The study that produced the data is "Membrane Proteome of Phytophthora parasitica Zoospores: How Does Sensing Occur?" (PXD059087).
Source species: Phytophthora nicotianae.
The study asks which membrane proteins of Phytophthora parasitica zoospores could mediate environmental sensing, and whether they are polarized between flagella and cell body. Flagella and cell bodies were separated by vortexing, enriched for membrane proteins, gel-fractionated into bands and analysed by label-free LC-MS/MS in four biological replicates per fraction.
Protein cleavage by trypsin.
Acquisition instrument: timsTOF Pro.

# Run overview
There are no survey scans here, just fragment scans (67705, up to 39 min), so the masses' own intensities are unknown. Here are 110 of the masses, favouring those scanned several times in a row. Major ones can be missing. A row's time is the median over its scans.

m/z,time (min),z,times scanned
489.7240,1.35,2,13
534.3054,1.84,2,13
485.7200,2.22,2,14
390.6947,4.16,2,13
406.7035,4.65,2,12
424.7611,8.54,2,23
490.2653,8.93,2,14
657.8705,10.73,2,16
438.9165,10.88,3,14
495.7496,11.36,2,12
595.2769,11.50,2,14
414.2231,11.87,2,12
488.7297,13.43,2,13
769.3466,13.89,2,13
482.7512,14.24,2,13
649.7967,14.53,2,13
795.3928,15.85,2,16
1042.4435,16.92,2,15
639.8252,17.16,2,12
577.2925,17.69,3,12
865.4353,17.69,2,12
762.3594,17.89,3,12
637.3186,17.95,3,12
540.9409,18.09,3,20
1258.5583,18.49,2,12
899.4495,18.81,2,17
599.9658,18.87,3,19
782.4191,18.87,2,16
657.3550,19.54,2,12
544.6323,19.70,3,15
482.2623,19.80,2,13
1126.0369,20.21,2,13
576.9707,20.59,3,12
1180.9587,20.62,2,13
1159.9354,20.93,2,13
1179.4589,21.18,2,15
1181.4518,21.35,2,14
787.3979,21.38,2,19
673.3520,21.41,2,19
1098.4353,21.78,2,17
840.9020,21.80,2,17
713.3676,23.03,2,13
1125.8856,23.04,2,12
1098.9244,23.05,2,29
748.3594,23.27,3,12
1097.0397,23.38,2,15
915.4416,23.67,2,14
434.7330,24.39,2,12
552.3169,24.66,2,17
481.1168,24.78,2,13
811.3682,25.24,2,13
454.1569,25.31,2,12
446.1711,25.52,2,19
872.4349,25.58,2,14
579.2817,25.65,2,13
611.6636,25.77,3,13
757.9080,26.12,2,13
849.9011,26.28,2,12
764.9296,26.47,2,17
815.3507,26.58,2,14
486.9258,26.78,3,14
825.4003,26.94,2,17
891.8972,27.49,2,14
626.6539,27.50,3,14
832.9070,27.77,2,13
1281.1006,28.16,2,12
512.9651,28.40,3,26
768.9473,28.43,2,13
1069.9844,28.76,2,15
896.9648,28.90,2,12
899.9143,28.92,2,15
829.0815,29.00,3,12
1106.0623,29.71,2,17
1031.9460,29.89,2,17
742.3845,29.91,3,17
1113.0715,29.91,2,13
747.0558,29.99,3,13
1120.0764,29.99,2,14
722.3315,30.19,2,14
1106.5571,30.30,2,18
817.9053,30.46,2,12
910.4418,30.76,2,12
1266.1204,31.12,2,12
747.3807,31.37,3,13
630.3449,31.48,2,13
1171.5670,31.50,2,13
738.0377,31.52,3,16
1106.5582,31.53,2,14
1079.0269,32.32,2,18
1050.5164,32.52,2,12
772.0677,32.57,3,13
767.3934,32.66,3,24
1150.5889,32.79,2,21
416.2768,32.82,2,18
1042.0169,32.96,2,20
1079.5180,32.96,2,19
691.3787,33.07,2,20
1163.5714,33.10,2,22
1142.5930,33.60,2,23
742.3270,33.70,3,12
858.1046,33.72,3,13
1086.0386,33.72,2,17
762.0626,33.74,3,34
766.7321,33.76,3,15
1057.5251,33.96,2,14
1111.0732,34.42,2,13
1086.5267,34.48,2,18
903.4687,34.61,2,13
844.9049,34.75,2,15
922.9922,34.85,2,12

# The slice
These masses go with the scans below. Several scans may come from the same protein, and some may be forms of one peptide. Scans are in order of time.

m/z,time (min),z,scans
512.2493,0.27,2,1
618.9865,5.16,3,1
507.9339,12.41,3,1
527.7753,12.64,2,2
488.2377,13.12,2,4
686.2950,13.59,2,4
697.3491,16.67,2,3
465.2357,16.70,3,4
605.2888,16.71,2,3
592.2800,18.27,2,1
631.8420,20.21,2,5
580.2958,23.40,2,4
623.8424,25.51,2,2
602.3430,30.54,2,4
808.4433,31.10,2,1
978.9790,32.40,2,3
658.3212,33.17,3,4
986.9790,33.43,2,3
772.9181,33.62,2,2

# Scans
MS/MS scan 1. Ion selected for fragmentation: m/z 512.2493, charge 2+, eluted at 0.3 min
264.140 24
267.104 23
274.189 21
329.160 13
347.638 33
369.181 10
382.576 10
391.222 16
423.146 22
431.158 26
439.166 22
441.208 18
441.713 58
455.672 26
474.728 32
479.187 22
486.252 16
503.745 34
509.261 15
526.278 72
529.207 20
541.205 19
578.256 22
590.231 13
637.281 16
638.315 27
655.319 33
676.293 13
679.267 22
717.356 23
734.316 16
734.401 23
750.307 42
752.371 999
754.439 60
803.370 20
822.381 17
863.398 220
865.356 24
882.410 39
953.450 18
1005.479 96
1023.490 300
Fragment ions:
m/z 752.371: y6
m/z 1023.490: precursor
m/z 863.398: y7-H2O
m/z 526.278: y4
m/z 750.307: b7
m/z 655.319: y5
m/z 578.256: int. PEHDV
m/z 479.187: int. PEHD
m/z 274.189: y2
m/z 441.208: y7++
m/z 369.181: b4
Leading candidate: AAEPEHDVR (confidence 98%)
From: Cytochrome c1 (AM587_10009228, A0A0W8CW94)

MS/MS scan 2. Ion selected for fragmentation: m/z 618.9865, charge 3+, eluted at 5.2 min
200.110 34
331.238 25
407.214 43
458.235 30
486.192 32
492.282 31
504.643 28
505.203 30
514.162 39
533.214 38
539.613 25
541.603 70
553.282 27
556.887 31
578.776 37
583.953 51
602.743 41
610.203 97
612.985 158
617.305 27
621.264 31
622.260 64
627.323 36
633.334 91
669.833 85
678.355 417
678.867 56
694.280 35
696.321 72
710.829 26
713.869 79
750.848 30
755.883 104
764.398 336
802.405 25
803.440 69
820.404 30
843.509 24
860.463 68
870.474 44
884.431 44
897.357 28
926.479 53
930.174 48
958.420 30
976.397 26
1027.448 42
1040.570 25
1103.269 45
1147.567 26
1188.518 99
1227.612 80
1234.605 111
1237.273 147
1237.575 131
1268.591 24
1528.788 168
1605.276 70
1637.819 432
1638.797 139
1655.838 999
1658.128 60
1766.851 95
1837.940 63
Fragment ions:
m/z 1655.838: y15
m/z 1637.819: y15-H2O
m/z 678.355: y12++
m/z 764.398: y14++
m/z 612.985: precursor-H2O+++
m/z 1638.797: y15-NH3
m/z 755.883: y14-NH3++
m/z 1766.851: y16-NH3
m/z 669.833: y12-NH3++
m/z 713.869: y13++
m/z 926.479: y8
m/z 331.238: y3
Leading candidate: AQQTAQTSLNHTNEALK (confidence 90%)
From: PB1 domain-containing protein (AM587_10014588, A0A0W8C722)

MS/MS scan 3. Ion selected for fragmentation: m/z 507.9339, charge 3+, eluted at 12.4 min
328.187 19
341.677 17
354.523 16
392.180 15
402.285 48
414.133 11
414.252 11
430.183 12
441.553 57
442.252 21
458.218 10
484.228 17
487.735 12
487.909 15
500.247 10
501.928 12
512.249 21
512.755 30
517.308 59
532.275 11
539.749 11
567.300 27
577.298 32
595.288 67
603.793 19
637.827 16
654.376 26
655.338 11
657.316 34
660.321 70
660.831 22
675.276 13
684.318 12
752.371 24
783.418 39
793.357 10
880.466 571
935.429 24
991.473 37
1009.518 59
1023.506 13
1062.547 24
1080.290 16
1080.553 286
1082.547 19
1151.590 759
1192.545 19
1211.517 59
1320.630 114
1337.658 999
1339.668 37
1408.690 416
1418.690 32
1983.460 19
Fragment ions:
m/z 1337.658: y11
m/z 1151.590: y10
m/z 880.466: y7
m/z 1408.690: y12
m/z 1080.553: y9
m/z 1320.630: y11-NH3
m/z 660.321: y11-H2O++
m/z 517.308: y4
m/z 1009.518: y8
m/z 402.285: y3
m/z 783.418: y6
m/z 567.300: y10-H2O++
m/z 654.376: y5
m/z 1062.547: y9-H2O
m/z 660.831: y11-NH3++
m/z 442.252: b4
m/z 501.928: precursor-H2O+++
m/z 532.275: y9-NH3++
m/z 414.252: a4
Leading candidate: LAWAAEPEHDVRK (confidence 99%)
From: Cytochrome c1 (AM587_10009228, A0A0W8CW94)

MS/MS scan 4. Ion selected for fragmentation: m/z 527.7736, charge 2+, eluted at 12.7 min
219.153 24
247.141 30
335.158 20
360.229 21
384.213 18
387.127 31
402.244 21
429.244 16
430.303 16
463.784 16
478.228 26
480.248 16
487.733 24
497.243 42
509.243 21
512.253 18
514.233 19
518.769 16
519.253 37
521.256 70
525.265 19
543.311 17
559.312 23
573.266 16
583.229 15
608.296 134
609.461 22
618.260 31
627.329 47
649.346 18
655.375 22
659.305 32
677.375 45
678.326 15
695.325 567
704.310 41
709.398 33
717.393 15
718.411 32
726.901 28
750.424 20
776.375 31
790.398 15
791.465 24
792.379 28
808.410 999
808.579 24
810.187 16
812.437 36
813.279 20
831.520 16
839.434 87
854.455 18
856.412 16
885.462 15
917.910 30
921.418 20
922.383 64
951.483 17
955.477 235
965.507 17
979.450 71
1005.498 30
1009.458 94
Fragment ions:
m/z 808.410: y8
m/z 695.325: y7
m/z 955.477: y9
m/z 608.296: y6
m/z 521.256: y5
m/z 247.141: b2
m/z 219.153: a2
m/z 360.229: b3
m/z 518.769: precursor-H2O++
m/z 429.244: b4-H2O
m/z 790.398: y8-H2O
Leading candidate: VFLSSTEGSK (confidence 99%)
From: PB1 domain-containing protein (AM587_10014588, A0A0W8C722)

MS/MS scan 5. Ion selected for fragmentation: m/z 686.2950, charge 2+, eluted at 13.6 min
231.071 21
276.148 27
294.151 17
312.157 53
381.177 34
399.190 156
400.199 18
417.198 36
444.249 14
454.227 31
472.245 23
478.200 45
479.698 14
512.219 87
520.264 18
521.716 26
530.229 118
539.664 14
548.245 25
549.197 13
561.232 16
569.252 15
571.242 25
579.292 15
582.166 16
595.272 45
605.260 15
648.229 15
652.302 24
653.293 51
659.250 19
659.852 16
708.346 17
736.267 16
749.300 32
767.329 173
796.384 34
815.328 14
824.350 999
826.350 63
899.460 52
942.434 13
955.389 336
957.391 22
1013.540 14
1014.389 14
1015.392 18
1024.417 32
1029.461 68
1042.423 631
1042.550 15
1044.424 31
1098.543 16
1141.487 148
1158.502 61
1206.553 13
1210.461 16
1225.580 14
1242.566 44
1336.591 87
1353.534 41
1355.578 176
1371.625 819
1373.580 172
Fragment ions: no assignments
Leading candidate: no peptide assigned

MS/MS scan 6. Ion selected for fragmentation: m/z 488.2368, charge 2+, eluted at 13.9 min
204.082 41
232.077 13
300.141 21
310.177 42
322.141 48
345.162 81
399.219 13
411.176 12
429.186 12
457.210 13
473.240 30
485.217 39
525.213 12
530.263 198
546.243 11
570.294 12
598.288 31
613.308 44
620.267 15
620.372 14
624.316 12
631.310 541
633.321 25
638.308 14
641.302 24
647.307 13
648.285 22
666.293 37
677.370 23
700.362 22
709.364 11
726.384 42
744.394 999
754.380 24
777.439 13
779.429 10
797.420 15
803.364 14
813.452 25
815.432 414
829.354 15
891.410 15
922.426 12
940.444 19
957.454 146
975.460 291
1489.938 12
Fragment ions:
m/z 744.394: y6
m/z 631.310: y5
m/z 815.432: y7
m/z 975.460: precursor
m/z 530.263: y4
m/z 345.162: b3
m/z 322.141: int. TGY
m/z 310.177: y2
m/z 726.384: y6-H2O
m/z 204.082: a2
m/z 485.217: b5-H2O
m/z 666.293: b6
m/z 473.240: y3
m/z 648.285: b6-H2O
m/z 829.354: b7
m/z 797.420: y7-H2O
m/z 232.077: b2
Leading candidate: C[Carbamidomethyl]ALTGYYK (confidence 99%)
From: Cytochrome c1 (AM587_10009228, A0A0W8CW94)

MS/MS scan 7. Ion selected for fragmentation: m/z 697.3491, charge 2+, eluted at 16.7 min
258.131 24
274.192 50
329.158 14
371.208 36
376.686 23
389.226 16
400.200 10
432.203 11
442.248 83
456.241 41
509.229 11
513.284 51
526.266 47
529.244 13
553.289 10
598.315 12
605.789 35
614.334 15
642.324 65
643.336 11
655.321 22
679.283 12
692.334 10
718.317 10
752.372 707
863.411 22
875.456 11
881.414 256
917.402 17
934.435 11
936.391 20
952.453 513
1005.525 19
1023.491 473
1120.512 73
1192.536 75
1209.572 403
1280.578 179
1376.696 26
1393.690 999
Against scan 3, the neutral mass is about 128.10 Da lighter. Recurring here: that scan's b4. Moved by the same mass: that scan's y3 to 274.192 (y2 here), y6 to 655.321 (y5 here), y7 to 752.372 (y6 here), y8 to 881.414 (y7 here), y9 to 952.453 (y8 here).
Fragment ions:
m/z 1393.690: precursor
m/z 752.372: y6
m/z 952.453: y8
m/z 1023.491: y9
m/z 1209.572: y10
m/z 881.414: y7
m/z 442.248: b4
m/z 1192.536: y10-NH3
m/z 1120.512: b10
m/z 642.324: b6
m/z 513.284: b5
m/z 274.192: y2
m/z 371.208: b3
m/z 376.686: y6++
m/z 655.321: y5
m/z 863.411: y7-H2O
m/z 614.334: a6
m/z 934.435: y8-H2O
m/z 432.203: y7-H2O++
m/z 400.200: int. AWAA
Leading candidate: LAWAAEPEHDVR (confidence 99%)
From: Cytochrome c1 (AM587_10009228, A0A0W8CW94)

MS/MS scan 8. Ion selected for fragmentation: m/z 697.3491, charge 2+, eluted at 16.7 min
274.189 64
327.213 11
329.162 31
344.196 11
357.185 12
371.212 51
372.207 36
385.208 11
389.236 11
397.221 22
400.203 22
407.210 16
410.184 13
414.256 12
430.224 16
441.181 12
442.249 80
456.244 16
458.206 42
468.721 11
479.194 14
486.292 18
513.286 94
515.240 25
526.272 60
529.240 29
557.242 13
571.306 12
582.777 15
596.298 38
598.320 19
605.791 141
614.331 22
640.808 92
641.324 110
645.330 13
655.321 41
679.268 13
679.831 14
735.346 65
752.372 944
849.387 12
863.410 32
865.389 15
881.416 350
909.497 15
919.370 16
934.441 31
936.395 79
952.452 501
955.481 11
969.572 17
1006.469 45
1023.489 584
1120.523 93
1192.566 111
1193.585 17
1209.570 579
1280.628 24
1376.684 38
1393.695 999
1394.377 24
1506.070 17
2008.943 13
The same precursor as scan 7 and at about the same time. The peaks in common include that scan's b10, y2, y5, y6, y7, y8, y9 and y10.
Fragment ions:
m/z 1393.695: precursor
m/z 752.372: y6
m/z 1023.489: y9
m/z 1209.570: y10
m/z 952.452: y8
m/z 881.416: y7
m/z 513.286: b5
m/z 1120.523: b10
m/z 640.808: y11++
m/z 442.249: b4
m/z 735.346: y6-NH3
m/z 274.189: y2
m/z 526.272: y4
m/z 371.212: b3
m/z 1006.469: y9-NH3
m/z 458.206: int. WAAE
m/z 655.321: y5
m/z 863.410: y7-H2O
m/z 329.162: int. AWA
m/z 934.441: y8-H2O
m/z 400.203: int. AWAA
m/z 479.194: int. PEHD
Leading candidate: LAWAAEPEHDVR (confidence 99%)
From: Cytochrome c1 (AM587_10009228, A0A0W8CW94)

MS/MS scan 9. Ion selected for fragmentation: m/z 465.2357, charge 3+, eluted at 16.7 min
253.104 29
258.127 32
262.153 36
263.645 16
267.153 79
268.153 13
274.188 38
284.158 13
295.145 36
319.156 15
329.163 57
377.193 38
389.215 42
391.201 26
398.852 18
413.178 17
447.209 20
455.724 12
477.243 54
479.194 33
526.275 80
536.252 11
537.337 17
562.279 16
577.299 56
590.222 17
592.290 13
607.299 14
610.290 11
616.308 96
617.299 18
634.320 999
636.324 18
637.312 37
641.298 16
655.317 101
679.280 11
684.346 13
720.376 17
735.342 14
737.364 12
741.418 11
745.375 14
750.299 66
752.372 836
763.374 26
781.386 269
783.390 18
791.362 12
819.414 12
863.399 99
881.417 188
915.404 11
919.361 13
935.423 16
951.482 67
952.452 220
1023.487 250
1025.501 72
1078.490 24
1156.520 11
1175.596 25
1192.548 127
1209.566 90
Same neutral mass as scan 7, at another charge and at about the same time. The peaks in common include that scan's y2, y5, y6, y7, y8, y9 and y10.
Fragment ions:
m/z 752.372: y6
m/z 1023.487: y9
m/z 952.452: y8
m/z 881.417: y7
m/z 1192.548: y10-NH3
m/z 655.317: y5
m/z 863.399: y7-H2O
m/z 1209.566: y10
m/z 526.275: y4
m/z 329.163: int. AWA
m/z 389.215: y3
m/z 274.188: y2
m/z 637.312: y5-H2O
m/z 935.423: y8-NH3
m/z 319.156: y5-H2O++
m/z 735.342: y6-NH3
m/z 610.290: b11++
Leading candidate: LAWAAEPEHDVR (confidence 99%)
From: Cytochrome c1 (AM587_10009228, A0A0W8CW94)

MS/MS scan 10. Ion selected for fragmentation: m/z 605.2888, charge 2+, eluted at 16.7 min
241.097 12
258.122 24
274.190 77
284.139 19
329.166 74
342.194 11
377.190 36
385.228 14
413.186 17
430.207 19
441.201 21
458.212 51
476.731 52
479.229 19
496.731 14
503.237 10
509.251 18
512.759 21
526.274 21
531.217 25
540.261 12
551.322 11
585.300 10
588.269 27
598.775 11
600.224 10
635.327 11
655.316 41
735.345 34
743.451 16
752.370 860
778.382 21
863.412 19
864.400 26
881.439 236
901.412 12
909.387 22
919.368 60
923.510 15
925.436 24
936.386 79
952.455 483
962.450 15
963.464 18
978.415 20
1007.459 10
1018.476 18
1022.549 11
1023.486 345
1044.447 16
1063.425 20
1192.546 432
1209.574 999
Against scan 7, this peptide measures about 184.12 Da lighter. Shared peaks include that scan's y2, y5, y6, y8 and y9. Moved by the same mass: that scan's b4 to 258.122 (b2 here), b5 to 329.166 (b3 here), b6 to 458.212 (b4 here), b10 to 936.386 (b8 here).
Fragment ions:
m/z 1209.574: precursor
m/z 752.370: y6
m/z 952.455: y8
m/z 1023.486: y9
m/z 936.386: b8
m/z 274.190: y2
m/z 329.166: b3
m/z 476.731: y8++
m/z 458.212: b4
m/z 655.316: y5
m/z 735.345: y6-NH3
m/z 864.400: y7-NH3
m/z 258.122: b2
m/z 526.274: y4
m/z 441.201: y7++
m/z 863.412: y7-H2O
m/z 430.207: a4
m/z 509.251: y4-NH3
m/z 503.237: y9-H2O++
Leading candidate: WAAEPEHDVR (confidence 99%)
From: Cytochrome c1 (AM587_10009228, A0A0W8CW94)

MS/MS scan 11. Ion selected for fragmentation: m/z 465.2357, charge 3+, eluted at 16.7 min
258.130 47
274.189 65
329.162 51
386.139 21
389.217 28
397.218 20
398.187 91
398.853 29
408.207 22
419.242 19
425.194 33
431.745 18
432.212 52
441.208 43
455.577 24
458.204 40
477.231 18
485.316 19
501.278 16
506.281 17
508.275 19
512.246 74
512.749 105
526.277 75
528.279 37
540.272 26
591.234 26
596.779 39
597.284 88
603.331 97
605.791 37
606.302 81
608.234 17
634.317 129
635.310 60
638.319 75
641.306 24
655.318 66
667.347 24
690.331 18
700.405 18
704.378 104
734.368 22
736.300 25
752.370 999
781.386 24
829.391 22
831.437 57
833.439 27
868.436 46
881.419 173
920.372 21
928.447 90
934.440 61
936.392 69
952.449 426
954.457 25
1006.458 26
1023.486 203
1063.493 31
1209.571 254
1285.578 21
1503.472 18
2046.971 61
Same precursor as scan 9 and at about the same time. Recurring here: that scan's y3, y4, y5, y6, y7, y8, y9 and y10.
Fragment ions:
m/z 752.370: y6
m/z 952.449: y8
m/z 1209.571: y10
m/z 1023.486: y9
m/z 881.419: y7
m/z 526.277: y4
m/z 512.246: y9++
m/z 655.318: y5
m/z 274.189: y2
m/z 934.440: y8-H2O
m/z 432.212: y7-H2O++
m/z 329.162: int. AWA
m/z 868.436: b8
m/z 441.208: y7++
m/z 458.204: int. WAAE
m/z 596.779: y10-NH3++
m/z 389.217: y3
m/z 1006.458: y9-NH3
m/z 734.368: y6-H2O
Leading candidate: LAWAAEPEHDVR (confidence 99%)
From: Cytochrome c1 (AM587_10009228, A0A0W8CW94)

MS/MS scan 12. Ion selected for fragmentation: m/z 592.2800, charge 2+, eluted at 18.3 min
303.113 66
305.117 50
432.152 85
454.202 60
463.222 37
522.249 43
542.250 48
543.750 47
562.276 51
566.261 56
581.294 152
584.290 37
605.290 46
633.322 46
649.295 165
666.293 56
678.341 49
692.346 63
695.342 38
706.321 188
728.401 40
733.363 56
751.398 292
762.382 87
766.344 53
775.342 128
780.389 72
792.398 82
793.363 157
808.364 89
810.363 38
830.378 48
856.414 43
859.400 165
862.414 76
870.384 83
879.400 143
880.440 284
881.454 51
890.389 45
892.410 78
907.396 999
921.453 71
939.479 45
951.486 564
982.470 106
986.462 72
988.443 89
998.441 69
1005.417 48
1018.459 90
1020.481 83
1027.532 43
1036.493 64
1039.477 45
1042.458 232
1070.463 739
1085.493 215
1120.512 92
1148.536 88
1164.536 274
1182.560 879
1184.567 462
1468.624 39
Fragment ions:
m/z 951.486: y9
m/z 751.398: y7
m/z 880.440: y8
m/z 581.294: y5
m/z 432.152: b4
m/z 303.113: b3
Leading candidate: C[Carbamidomethyl]AAEGISEFAK selected as M+1 (confidence 65%)
From: PB1 domain-containing protein (AM587_10014588, A0A0W8C722), if the peptide is right

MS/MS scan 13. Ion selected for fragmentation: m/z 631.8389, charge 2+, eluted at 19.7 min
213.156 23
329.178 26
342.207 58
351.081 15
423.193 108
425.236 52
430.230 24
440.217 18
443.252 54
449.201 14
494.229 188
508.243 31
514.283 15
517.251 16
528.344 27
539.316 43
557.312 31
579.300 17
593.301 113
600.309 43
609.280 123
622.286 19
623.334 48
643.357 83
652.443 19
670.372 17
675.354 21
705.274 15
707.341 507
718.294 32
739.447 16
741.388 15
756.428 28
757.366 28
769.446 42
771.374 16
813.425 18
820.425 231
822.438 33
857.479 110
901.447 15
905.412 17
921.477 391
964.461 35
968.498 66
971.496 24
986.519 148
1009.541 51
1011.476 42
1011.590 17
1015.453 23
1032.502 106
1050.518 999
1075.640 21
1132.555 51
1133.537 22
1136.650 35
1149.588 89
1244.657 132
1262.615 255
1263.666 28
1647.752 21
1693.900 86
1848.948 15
Fragment ions:
m/z 1050.518: y9
m/z 707.341: y6
m/z 921.477: y8
m/z 820.425: y7
m/z 494.229: y4
m/z 986.519: y9-CH4SO
m/z 593.301: y5
m/z 857.479: y8-CH4SO
m/z 423.193: y3
m/z 1032.502: y9-H2O
m/z 1149.588: y10
m/z 342.207: b3
m/z 443.252: b4
m/z 425.236: b4-H2O
m/z 1132.555: y10-NH3
m/z 623.334: precursor-NH3++
m/z 769.446: b7
m/z 756.428: y7-CH4SO
m/z 430.230: y4-CH4SO
m/z 670.372: b6
m/z 517.251: y9-NH3++
Leading candidate: LVETLNVAM[Oxidation]EK (confidence 99%)
From: PB1 domain-containing protein (AM587_10014588, A0A0W8C722)

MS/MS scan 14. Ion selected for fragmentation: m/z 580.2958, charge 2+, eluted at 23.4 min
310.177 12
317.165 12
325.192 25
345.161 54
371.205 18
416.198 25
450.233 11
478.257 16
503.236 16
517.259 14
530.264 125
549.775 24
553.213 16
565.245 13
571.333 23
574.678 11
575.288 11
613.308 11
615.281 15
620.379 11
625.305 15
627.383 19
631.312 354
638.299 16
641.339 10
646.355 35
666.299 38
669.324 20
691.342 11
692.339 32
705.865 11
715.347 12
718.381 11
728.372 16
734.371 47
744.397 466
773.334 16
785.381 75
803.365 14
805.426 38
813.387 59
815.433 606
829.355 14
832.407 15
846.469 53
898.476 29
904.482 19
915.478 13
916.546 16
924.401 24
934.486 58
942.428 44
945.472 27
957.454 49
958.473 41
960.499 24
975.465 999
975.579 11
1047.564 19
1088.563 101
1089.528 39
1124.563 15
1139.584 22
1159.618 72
Against scan 6, the neutral mass is about 184.12 Da heavier. Shared peaks include that scan's y2, y4, y5, y6 and y7. Shifted by that mass: that scan's b2 to 416.198 (b4 here).
Fragment ions:
m/z 975.465: y8
m/z 815.433: y7
m/z 744.397: y6
m/z 631.312: y5
m/z 530.264: y4
m/z 345.161: b3
m/z 957.454: y8-H2O
m/z 416.198: b4
m/z 832.407: b8-H2O
m/z 317.165: a3
m/z 310.177: y2
Leading candidate: ALC[Carbamidomethyl]ALTGYYK (confidence 99%)
From: Cytochrome c1 (AM587_10009228, A0A0W8CW94)

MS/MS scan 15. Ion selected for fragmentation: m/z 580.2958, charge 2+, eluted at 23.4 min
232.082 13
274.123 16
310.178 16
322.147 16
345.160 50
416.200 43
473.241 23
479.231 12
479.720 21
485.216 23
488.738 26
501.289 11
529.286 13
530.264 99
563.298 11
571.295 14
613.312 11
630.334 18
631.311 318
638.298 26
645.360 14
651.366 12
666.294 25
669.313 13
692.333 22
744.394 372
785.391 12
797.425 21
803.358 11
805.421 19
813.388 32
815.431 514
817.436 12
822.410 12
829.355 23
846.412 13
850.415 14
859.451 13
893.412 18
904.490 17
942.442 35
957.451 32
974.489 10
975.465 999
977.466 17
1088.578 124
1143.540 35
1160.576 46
The same precursor as scan 14 and at about the same time. Recurring here: that scan's b3, b4, y2, y4, y5, y6, y7 and y8.
Fragment ions:
m/z 975.465: y8
m/z 815.431: y7
m/z 744.394: y6
m/z 631.311: y5
m/z 530.264: y4
m/z 345.160: b3
m/z 416.200: b4
m/z 957.451: y8-H2O
m/z 473.241: y3
m/z 797.425: y7-H2O
m/z 479.720: y8-NH3++
m/z 630.334: b6
m/z 310.178: y2
m/z 274.123: int. LC[Carbamidomethyl]
m/z 571.295: precursor-H2O++
m/z 850.415: b8
m/z 529.286: b5
m/z 479.231: y8-H2O++
m/z 501.289: a5
Leading candidate: ALC[Carbamidomethyl]ALTGYYK (confidence 99%)
From: Cytochrome c1 (AM587_10009228, A0A0W8CW94)

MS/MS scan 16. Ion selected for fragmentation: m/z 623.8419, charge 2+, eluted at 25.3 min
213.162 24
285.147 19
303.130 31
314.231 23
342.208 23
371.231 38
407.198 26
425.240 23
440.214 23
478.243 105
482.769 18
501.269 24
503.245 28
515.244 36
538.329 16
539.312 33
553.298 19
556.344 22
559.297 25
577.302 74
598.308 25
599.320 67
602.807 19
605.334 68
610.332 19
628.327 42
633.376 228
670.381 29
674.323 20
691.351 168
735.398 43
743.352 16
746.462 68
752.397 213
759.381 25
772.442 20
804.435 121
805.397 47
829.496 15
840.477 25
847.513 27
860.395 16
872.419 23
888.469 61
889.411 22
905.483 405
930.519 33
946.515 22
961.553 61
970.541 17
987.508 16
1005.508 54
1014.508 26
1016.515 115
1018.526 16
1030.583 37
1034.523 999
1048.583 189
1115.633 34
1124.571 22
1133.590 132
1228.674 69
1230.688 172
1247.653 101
Relative to scan 13, this peptide measures about 15.99 Da lighter. The peaks in common include that scan's b3 and b6. Shifted by that mass: scan 13's y3 to 407.198, y4 to 478.243, y5 to 577.302, y6 to 691.351, y7 to 804.435.
Fragment ions:
m/z 1034.523: y9
m/z 905.483: y8
m/z 691.351: y6
m/z 1133.590: y10
m/z 804.435: y7
m/z 1016.515: y9-H2O
m/z 478.243: y4
m/z 577.302: y5
m/z 888.469: y8-NH3
m/z 670.381: b6
m/z 407.198: y3
m/z 559.297: y5-H2O
m/z 840.477: b8
m/z 213.162: b2
m/z 342.208: b3
m/z 425.240: b4-H2O
m/z 556.344: b5
m/z 674.323: y6-NH3
m/z 538.329: b5-H2O
Leading candidate: LVETLNVAMEK (confidence 99%)
From: PB1 domain-containing protein (AM587_10014588, A0A0W8C722)

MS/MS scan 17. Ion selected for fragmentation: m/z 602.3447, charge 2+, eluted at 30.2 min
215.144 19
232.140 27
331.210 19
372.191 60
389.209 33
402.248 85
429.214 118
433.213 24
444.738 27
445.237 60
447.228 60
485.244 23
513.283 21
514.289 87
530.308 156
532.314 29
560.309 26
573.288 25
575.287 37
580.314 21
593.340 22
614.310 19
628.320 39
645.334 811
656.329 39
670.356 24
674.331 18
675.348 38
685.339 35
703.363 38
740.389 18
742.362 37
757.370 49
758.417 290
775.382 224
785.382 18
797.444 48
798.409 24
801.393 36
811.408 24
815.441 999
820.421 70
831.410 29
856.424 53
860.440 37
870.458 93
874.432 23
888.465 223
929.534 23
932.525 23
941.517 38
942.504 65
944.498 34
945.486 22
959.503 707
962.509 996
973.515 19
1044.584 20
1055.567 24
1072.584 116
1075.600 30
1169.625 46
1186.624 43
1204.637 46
Fragment ions:
m/z 959.503: b9
m/z 775.382: b7
m/z 888.465: b8
m/z 1072.584: b10
m/z 870.458: b8-H2O
m/z 757.370: b7-H2O
m/z 656.329: b6-H2O
m/z 1075.600: y10
m/z 444.738: b8++
m/z 573.288: b5
m/z 1055.567: b10-NH3
m/z 929.534: y9-H2O
m/z 593.340: precursor-H2O++
m/z 674.331: b6
Leading candidate: KQGMQTTIALL (confidence 99%)
From: Cytochrome c1 (AM587_10009228, A0A0W8CW94)

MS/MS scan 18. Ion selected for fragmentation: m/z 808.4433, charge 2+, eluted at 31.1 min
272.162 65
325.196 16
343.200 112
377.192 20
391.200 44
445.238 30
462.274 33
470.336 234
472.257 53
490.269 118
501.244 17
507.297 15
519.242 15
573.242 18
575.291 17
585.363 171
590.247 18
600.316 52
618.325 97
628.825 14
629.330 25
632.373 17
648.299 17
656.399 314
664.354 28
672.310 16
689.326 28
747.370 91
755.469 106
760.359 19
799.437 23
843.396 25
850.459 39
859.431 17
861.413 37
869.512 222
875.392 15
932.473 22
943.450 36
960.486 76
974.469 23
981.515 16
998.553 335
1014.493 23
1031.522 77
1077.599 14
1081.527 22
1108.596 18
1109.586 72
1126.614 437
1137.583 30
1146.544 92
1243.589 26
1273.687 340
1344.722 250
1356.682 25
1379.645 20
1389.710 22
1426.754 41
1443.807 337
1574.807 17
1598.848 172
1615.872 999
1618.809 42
Fragment ions:
m/z 1615.872: precursor
m/z 1126.614: y10
m/z 1273.687: y11
m/z 1443.807: y13
m/z 998.553: y9
m/z 656.399: y6
m/z 1344.722: y12
m/z 470.336: y4
m/z 869.512: y8
m/z 585.363: y5
m/z 490.269: b5
m/z 343.200: b4
m/z 755.469: y7
m/z 618.325: b6
m/z 1146.544: b11
m/z 747.370: b7
m/z 1031.522: b10
m/z 960.486: b9
m/z 1109.586: y10-NH3
m/z 272.162: b3
m/z 472.257: b5-H2O
m/z 600.316: b6-H2O
m/z 1426.754: y13-NH3
m/z 861.413: b8
m/z 943.450: b9-NH3
m/z 462.274: a5
m/z 664.354: y12-NH3++
m/z 1243.589: b12
m/z 843.396: b8-H2O
m/z 1356.682: b13
m/z 799.437: precursor-H2O++
m/z 1014.493: b10-NH3
m/z 1108.596: y10-H2O
m/z 628.825: y11-NH3++
Leading candidate: TAVAFQENVADPILK (confidence 99%)
From: PB1 domain-containing protein (AM587_10014588, A0A0W8C722)

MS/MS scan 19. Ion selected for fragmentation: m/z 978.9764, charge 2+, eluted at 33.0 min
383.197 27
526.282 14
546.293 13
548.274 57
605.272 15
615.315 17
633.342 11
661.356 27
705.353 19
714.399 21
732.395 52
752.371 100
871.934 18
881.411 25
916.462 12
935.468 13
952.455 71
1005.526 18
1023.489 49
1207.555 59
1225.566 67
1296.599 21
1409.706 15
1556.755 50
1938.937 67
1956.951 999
Compared with scan 9, the neutral mass is about 563.25 Da heavier. Shared peaks include scan 9's y4, y6, y7, y8 and y9.
Fragment ions:
m/z 1956.951: precursor
m/z 752.371: y6
m/z 952.455: y8
m/z 1225.566: y10
m/z 1207.555: y10-H2O
m/z 548.274: b5
m/z 732.395: b7
m/z 1556.755: y13
m/z 1023.489: y9
m/z 661.356: b6
m/z 383.197: b4-H2O
m/z 881.411: y7
m/z 1296.599: y11
m/z 705.353: y12++
m/z 871.934: y15++
m/z 1409.706: y12
m/z 526.282: y4
m/z 916.462: b8-H2O
Leading candidate: DVSVFLAW[Oxidation]AAEPEHDVR (confidence 90%)
From: Cytochrome c1 (AM587_10009228, A0A0W8CW94)

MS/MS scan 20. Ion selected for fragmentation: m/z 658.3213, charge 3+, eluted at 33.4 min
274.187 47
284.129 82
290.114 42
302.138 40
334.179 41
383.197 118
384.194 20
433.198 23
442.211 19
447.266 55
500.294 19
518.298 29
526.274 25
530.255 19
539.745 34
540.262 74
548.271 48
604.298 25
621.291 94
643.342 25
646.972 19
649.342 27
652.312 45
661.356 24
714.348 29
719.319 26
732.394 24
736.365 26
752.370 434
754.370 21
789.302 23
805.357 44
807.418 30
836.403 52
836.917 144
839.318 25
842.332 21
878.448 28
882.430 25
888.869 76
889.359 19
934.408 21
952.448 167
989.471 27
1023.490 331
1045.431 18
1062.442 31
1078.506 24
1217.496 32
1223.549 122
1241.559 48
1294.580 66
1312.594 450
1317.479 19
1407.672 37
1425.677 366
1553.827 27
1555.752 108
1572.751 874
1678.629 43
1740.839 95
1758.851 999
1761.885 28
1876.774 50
Relative to scan 19, this peptide measures about 16.00 Da heavier. Shared peaks include that scan's b5, b6, b7, y4, y6, y8 and y9. Moved by the same mass: that scan's y10 to 1241.559, y11 to 1312.594, y13 to 1572.751.
Fragment ions:
m/z 1758.851: y15
m/z 1572.751: y13
m/z 1312.594: y11
m/z 752.370: y6
m/z 1425.677: y12
m/z 1023.490: y9
m/z 952.448: y8
m/z 1223.549: y10-H2O
m/z 383.197: b4-H2O
m/z 1740.839: y15-H2O
m/z 284.129: b3-H2O
m/z 1294.580: y11-H2O
m/z 836.403: y14++
m/z 548.271: b5
m/z 1241.559: y10
m/z 274.187: y2
m/z 652.312: precursor-H2O+++
m/z 290.114: int. AW[Dioxidation]
m/z 334.179: int. SVF
m/z 302.138: b3
m/z 1407.672: y12-H2O
m/z 643.342: b6-H2O
m/z 526.274: y4
m/z 661.356: b6
m/z 732.394: b7
m/z 530.255: b5-H2O
Leading candidate: DVSVFLAW[Dioxidation]AAEPEHDVR (confidence 90%)
From: Cytochrome c1 (AM587_10009228, A0A0W8CW94)

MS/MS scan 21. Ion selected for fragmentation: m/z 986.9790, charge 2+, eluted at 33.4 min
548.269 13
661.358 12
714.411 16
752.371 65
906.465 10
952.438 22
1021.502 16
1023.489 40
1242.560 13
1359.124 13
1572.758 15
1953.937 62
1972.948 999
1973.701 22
Fragment ions:
m/z 1972.948: precursor
m/z 752.371: y6
m/z 1023.489: y9
m/z 1021.502: b9
m/z 1572.758: y13
m/z 548.269: b5
m/z 661.358: b6
Leading candidate: DVSVFLAW[Dioxidation]AAEPEHDVR (confidence 40%)
From: Cytochrome c1 (AM587_10009228, A0A0W8CW94), if the peptide is right

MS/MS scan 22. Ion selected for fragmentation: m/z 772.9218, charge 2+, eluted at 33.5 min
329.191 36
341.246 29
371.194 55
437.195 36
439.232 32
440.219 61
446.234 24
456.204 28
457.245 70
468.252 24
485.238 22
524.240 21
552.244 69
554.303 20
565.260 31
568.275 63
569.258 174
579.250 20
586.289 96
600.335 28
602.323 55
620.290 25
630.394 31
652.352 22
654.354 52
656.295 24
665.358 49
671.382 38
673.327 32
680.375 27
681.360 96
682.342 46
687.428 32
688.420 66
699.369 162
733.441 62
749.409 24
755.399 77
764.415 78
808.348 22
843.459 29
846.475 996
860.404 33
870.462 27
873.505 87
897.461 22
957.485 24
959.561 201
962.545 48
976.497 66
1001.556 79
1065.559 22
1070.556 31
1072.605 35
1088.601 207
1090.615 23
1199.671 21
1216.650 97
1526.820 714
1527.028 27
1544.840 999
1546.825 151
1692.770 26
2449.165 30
Fragment ions:
m/z 1544.840: precursor
m/z 846.475: y7
m/z 1088.601: y9
m/z 959.561: y8
m/z 569.258: b5-NH3
m/z 699.369: b6
m/z 1216.650: y10
m/z 586.289: b5
m/z 681.360: b6-H2O
m/z 764.415: precursor-NH3++
m/z 457.245: b4
m/z 568.275: b5-H2O
m/z 440.219: b4-NH3
m/z 371.194: int. IQE
m/z 682.342: b6-NH3
m/z 439.232: b4-H2O
m/z 749.409: y6
Leading candidate: QSIQEIPFDQLVK (confidence 90%)
From: PB1 domain-containing protein (AM587_10014588, A0A0W8C722)

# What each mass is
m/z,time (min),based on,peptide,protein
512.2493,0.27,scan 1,AAEPEHDVR,Cytochrome c1 (A0A0W8CW94)
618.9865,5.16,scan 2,AQQTAQTSLNHTNEALK,PB1 domain-containing protein (A0A0W8C722)
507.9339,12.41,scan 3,LAWAAEPEHDVRK,Cytochrome c1 (A0A0W8CW94)
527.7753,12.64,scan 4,VFLSSTEGSK,PB1 domain-containing protein (A0A0W8C722)
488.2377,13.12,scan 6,C[Carbamidomethyl]ALTGYYK,Cytochrome c1 (A0A0W8CW94)
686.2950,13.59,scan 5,unknown,-
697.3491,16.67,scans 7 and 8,LAWAAEPEHDVR,Cytochrome c1 (A0A0W8CW94)
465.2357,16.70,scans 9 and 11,LAWAAEPEHDVR,Cytochrome c1 (A0A0W8CW94)
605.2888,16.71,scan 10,WAAEPEHDVR,Cytochrome c1 (A0A0W8CW94)
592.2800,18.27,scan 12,C[Carbamidomethyl]AAEGISEFAK selected as M+1 (uncertain),"PB1 domain-containing protein (A0A0W8C722), if the peptide is right"
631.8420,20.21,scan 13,LVETLNVAM[Oxidation]EK,PB1 domain-containing protein (A0A0W8C722)
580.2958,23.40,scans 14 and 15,ALC[Carbamidomethyl]ALTGYYK,Cytochrome c1 (A0A0W8CW94)
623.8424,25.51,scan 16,LVETLNVAMEK,PB1 domain-containing protein (A0A0W8C722)
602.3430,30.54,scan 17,KQGMQTTIALL,Cytochrome c1 (A0A0W8CW94)
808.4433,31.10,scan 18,TAVAFQENVADPILK,PB1 domain-containing protein (A0A0W8C722)
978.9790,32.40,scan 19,DVSVFLAW[Oxidation]AAEPEHDVR,Cytochrome c1 (A0A0W8CW94)
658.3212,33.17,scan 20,DVSVFLAW[Dioxidation]AAEPEHDVR,Cytochrome c1 (A0A0W8CW94)
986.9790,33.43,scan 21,DVSVFLAW[Dioxidation]AAEPEHDVR (only a guess),"Cytochrome c1 (A0A0W8CW94), if the peptide is right"
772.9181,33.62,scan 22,QSIQEIPFDQLVK,PB1 domain-containing protein (A0A0W8C722)

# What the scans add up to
- Scans 1, 3, 6, 7, 8, 9, 10, 11, 14, 15, 17, 19 and 20: 8 peptides of Cytochrome c1 (AM587_10009228, A0A0W8CW94). These scans cover residues 243-281 of its 297 residues. Scan 21 may belong here too.
- Scans 2, 4, 13, 16, 18 and 22: 5 peptides of PB1 domain-containing protein (AM587_10014588, A0A0W8C722). These scans cover residues 72-81, 91-105, 110-120, 130-146 and 161-173 of its 463 residues. Scan 12 may belong here too.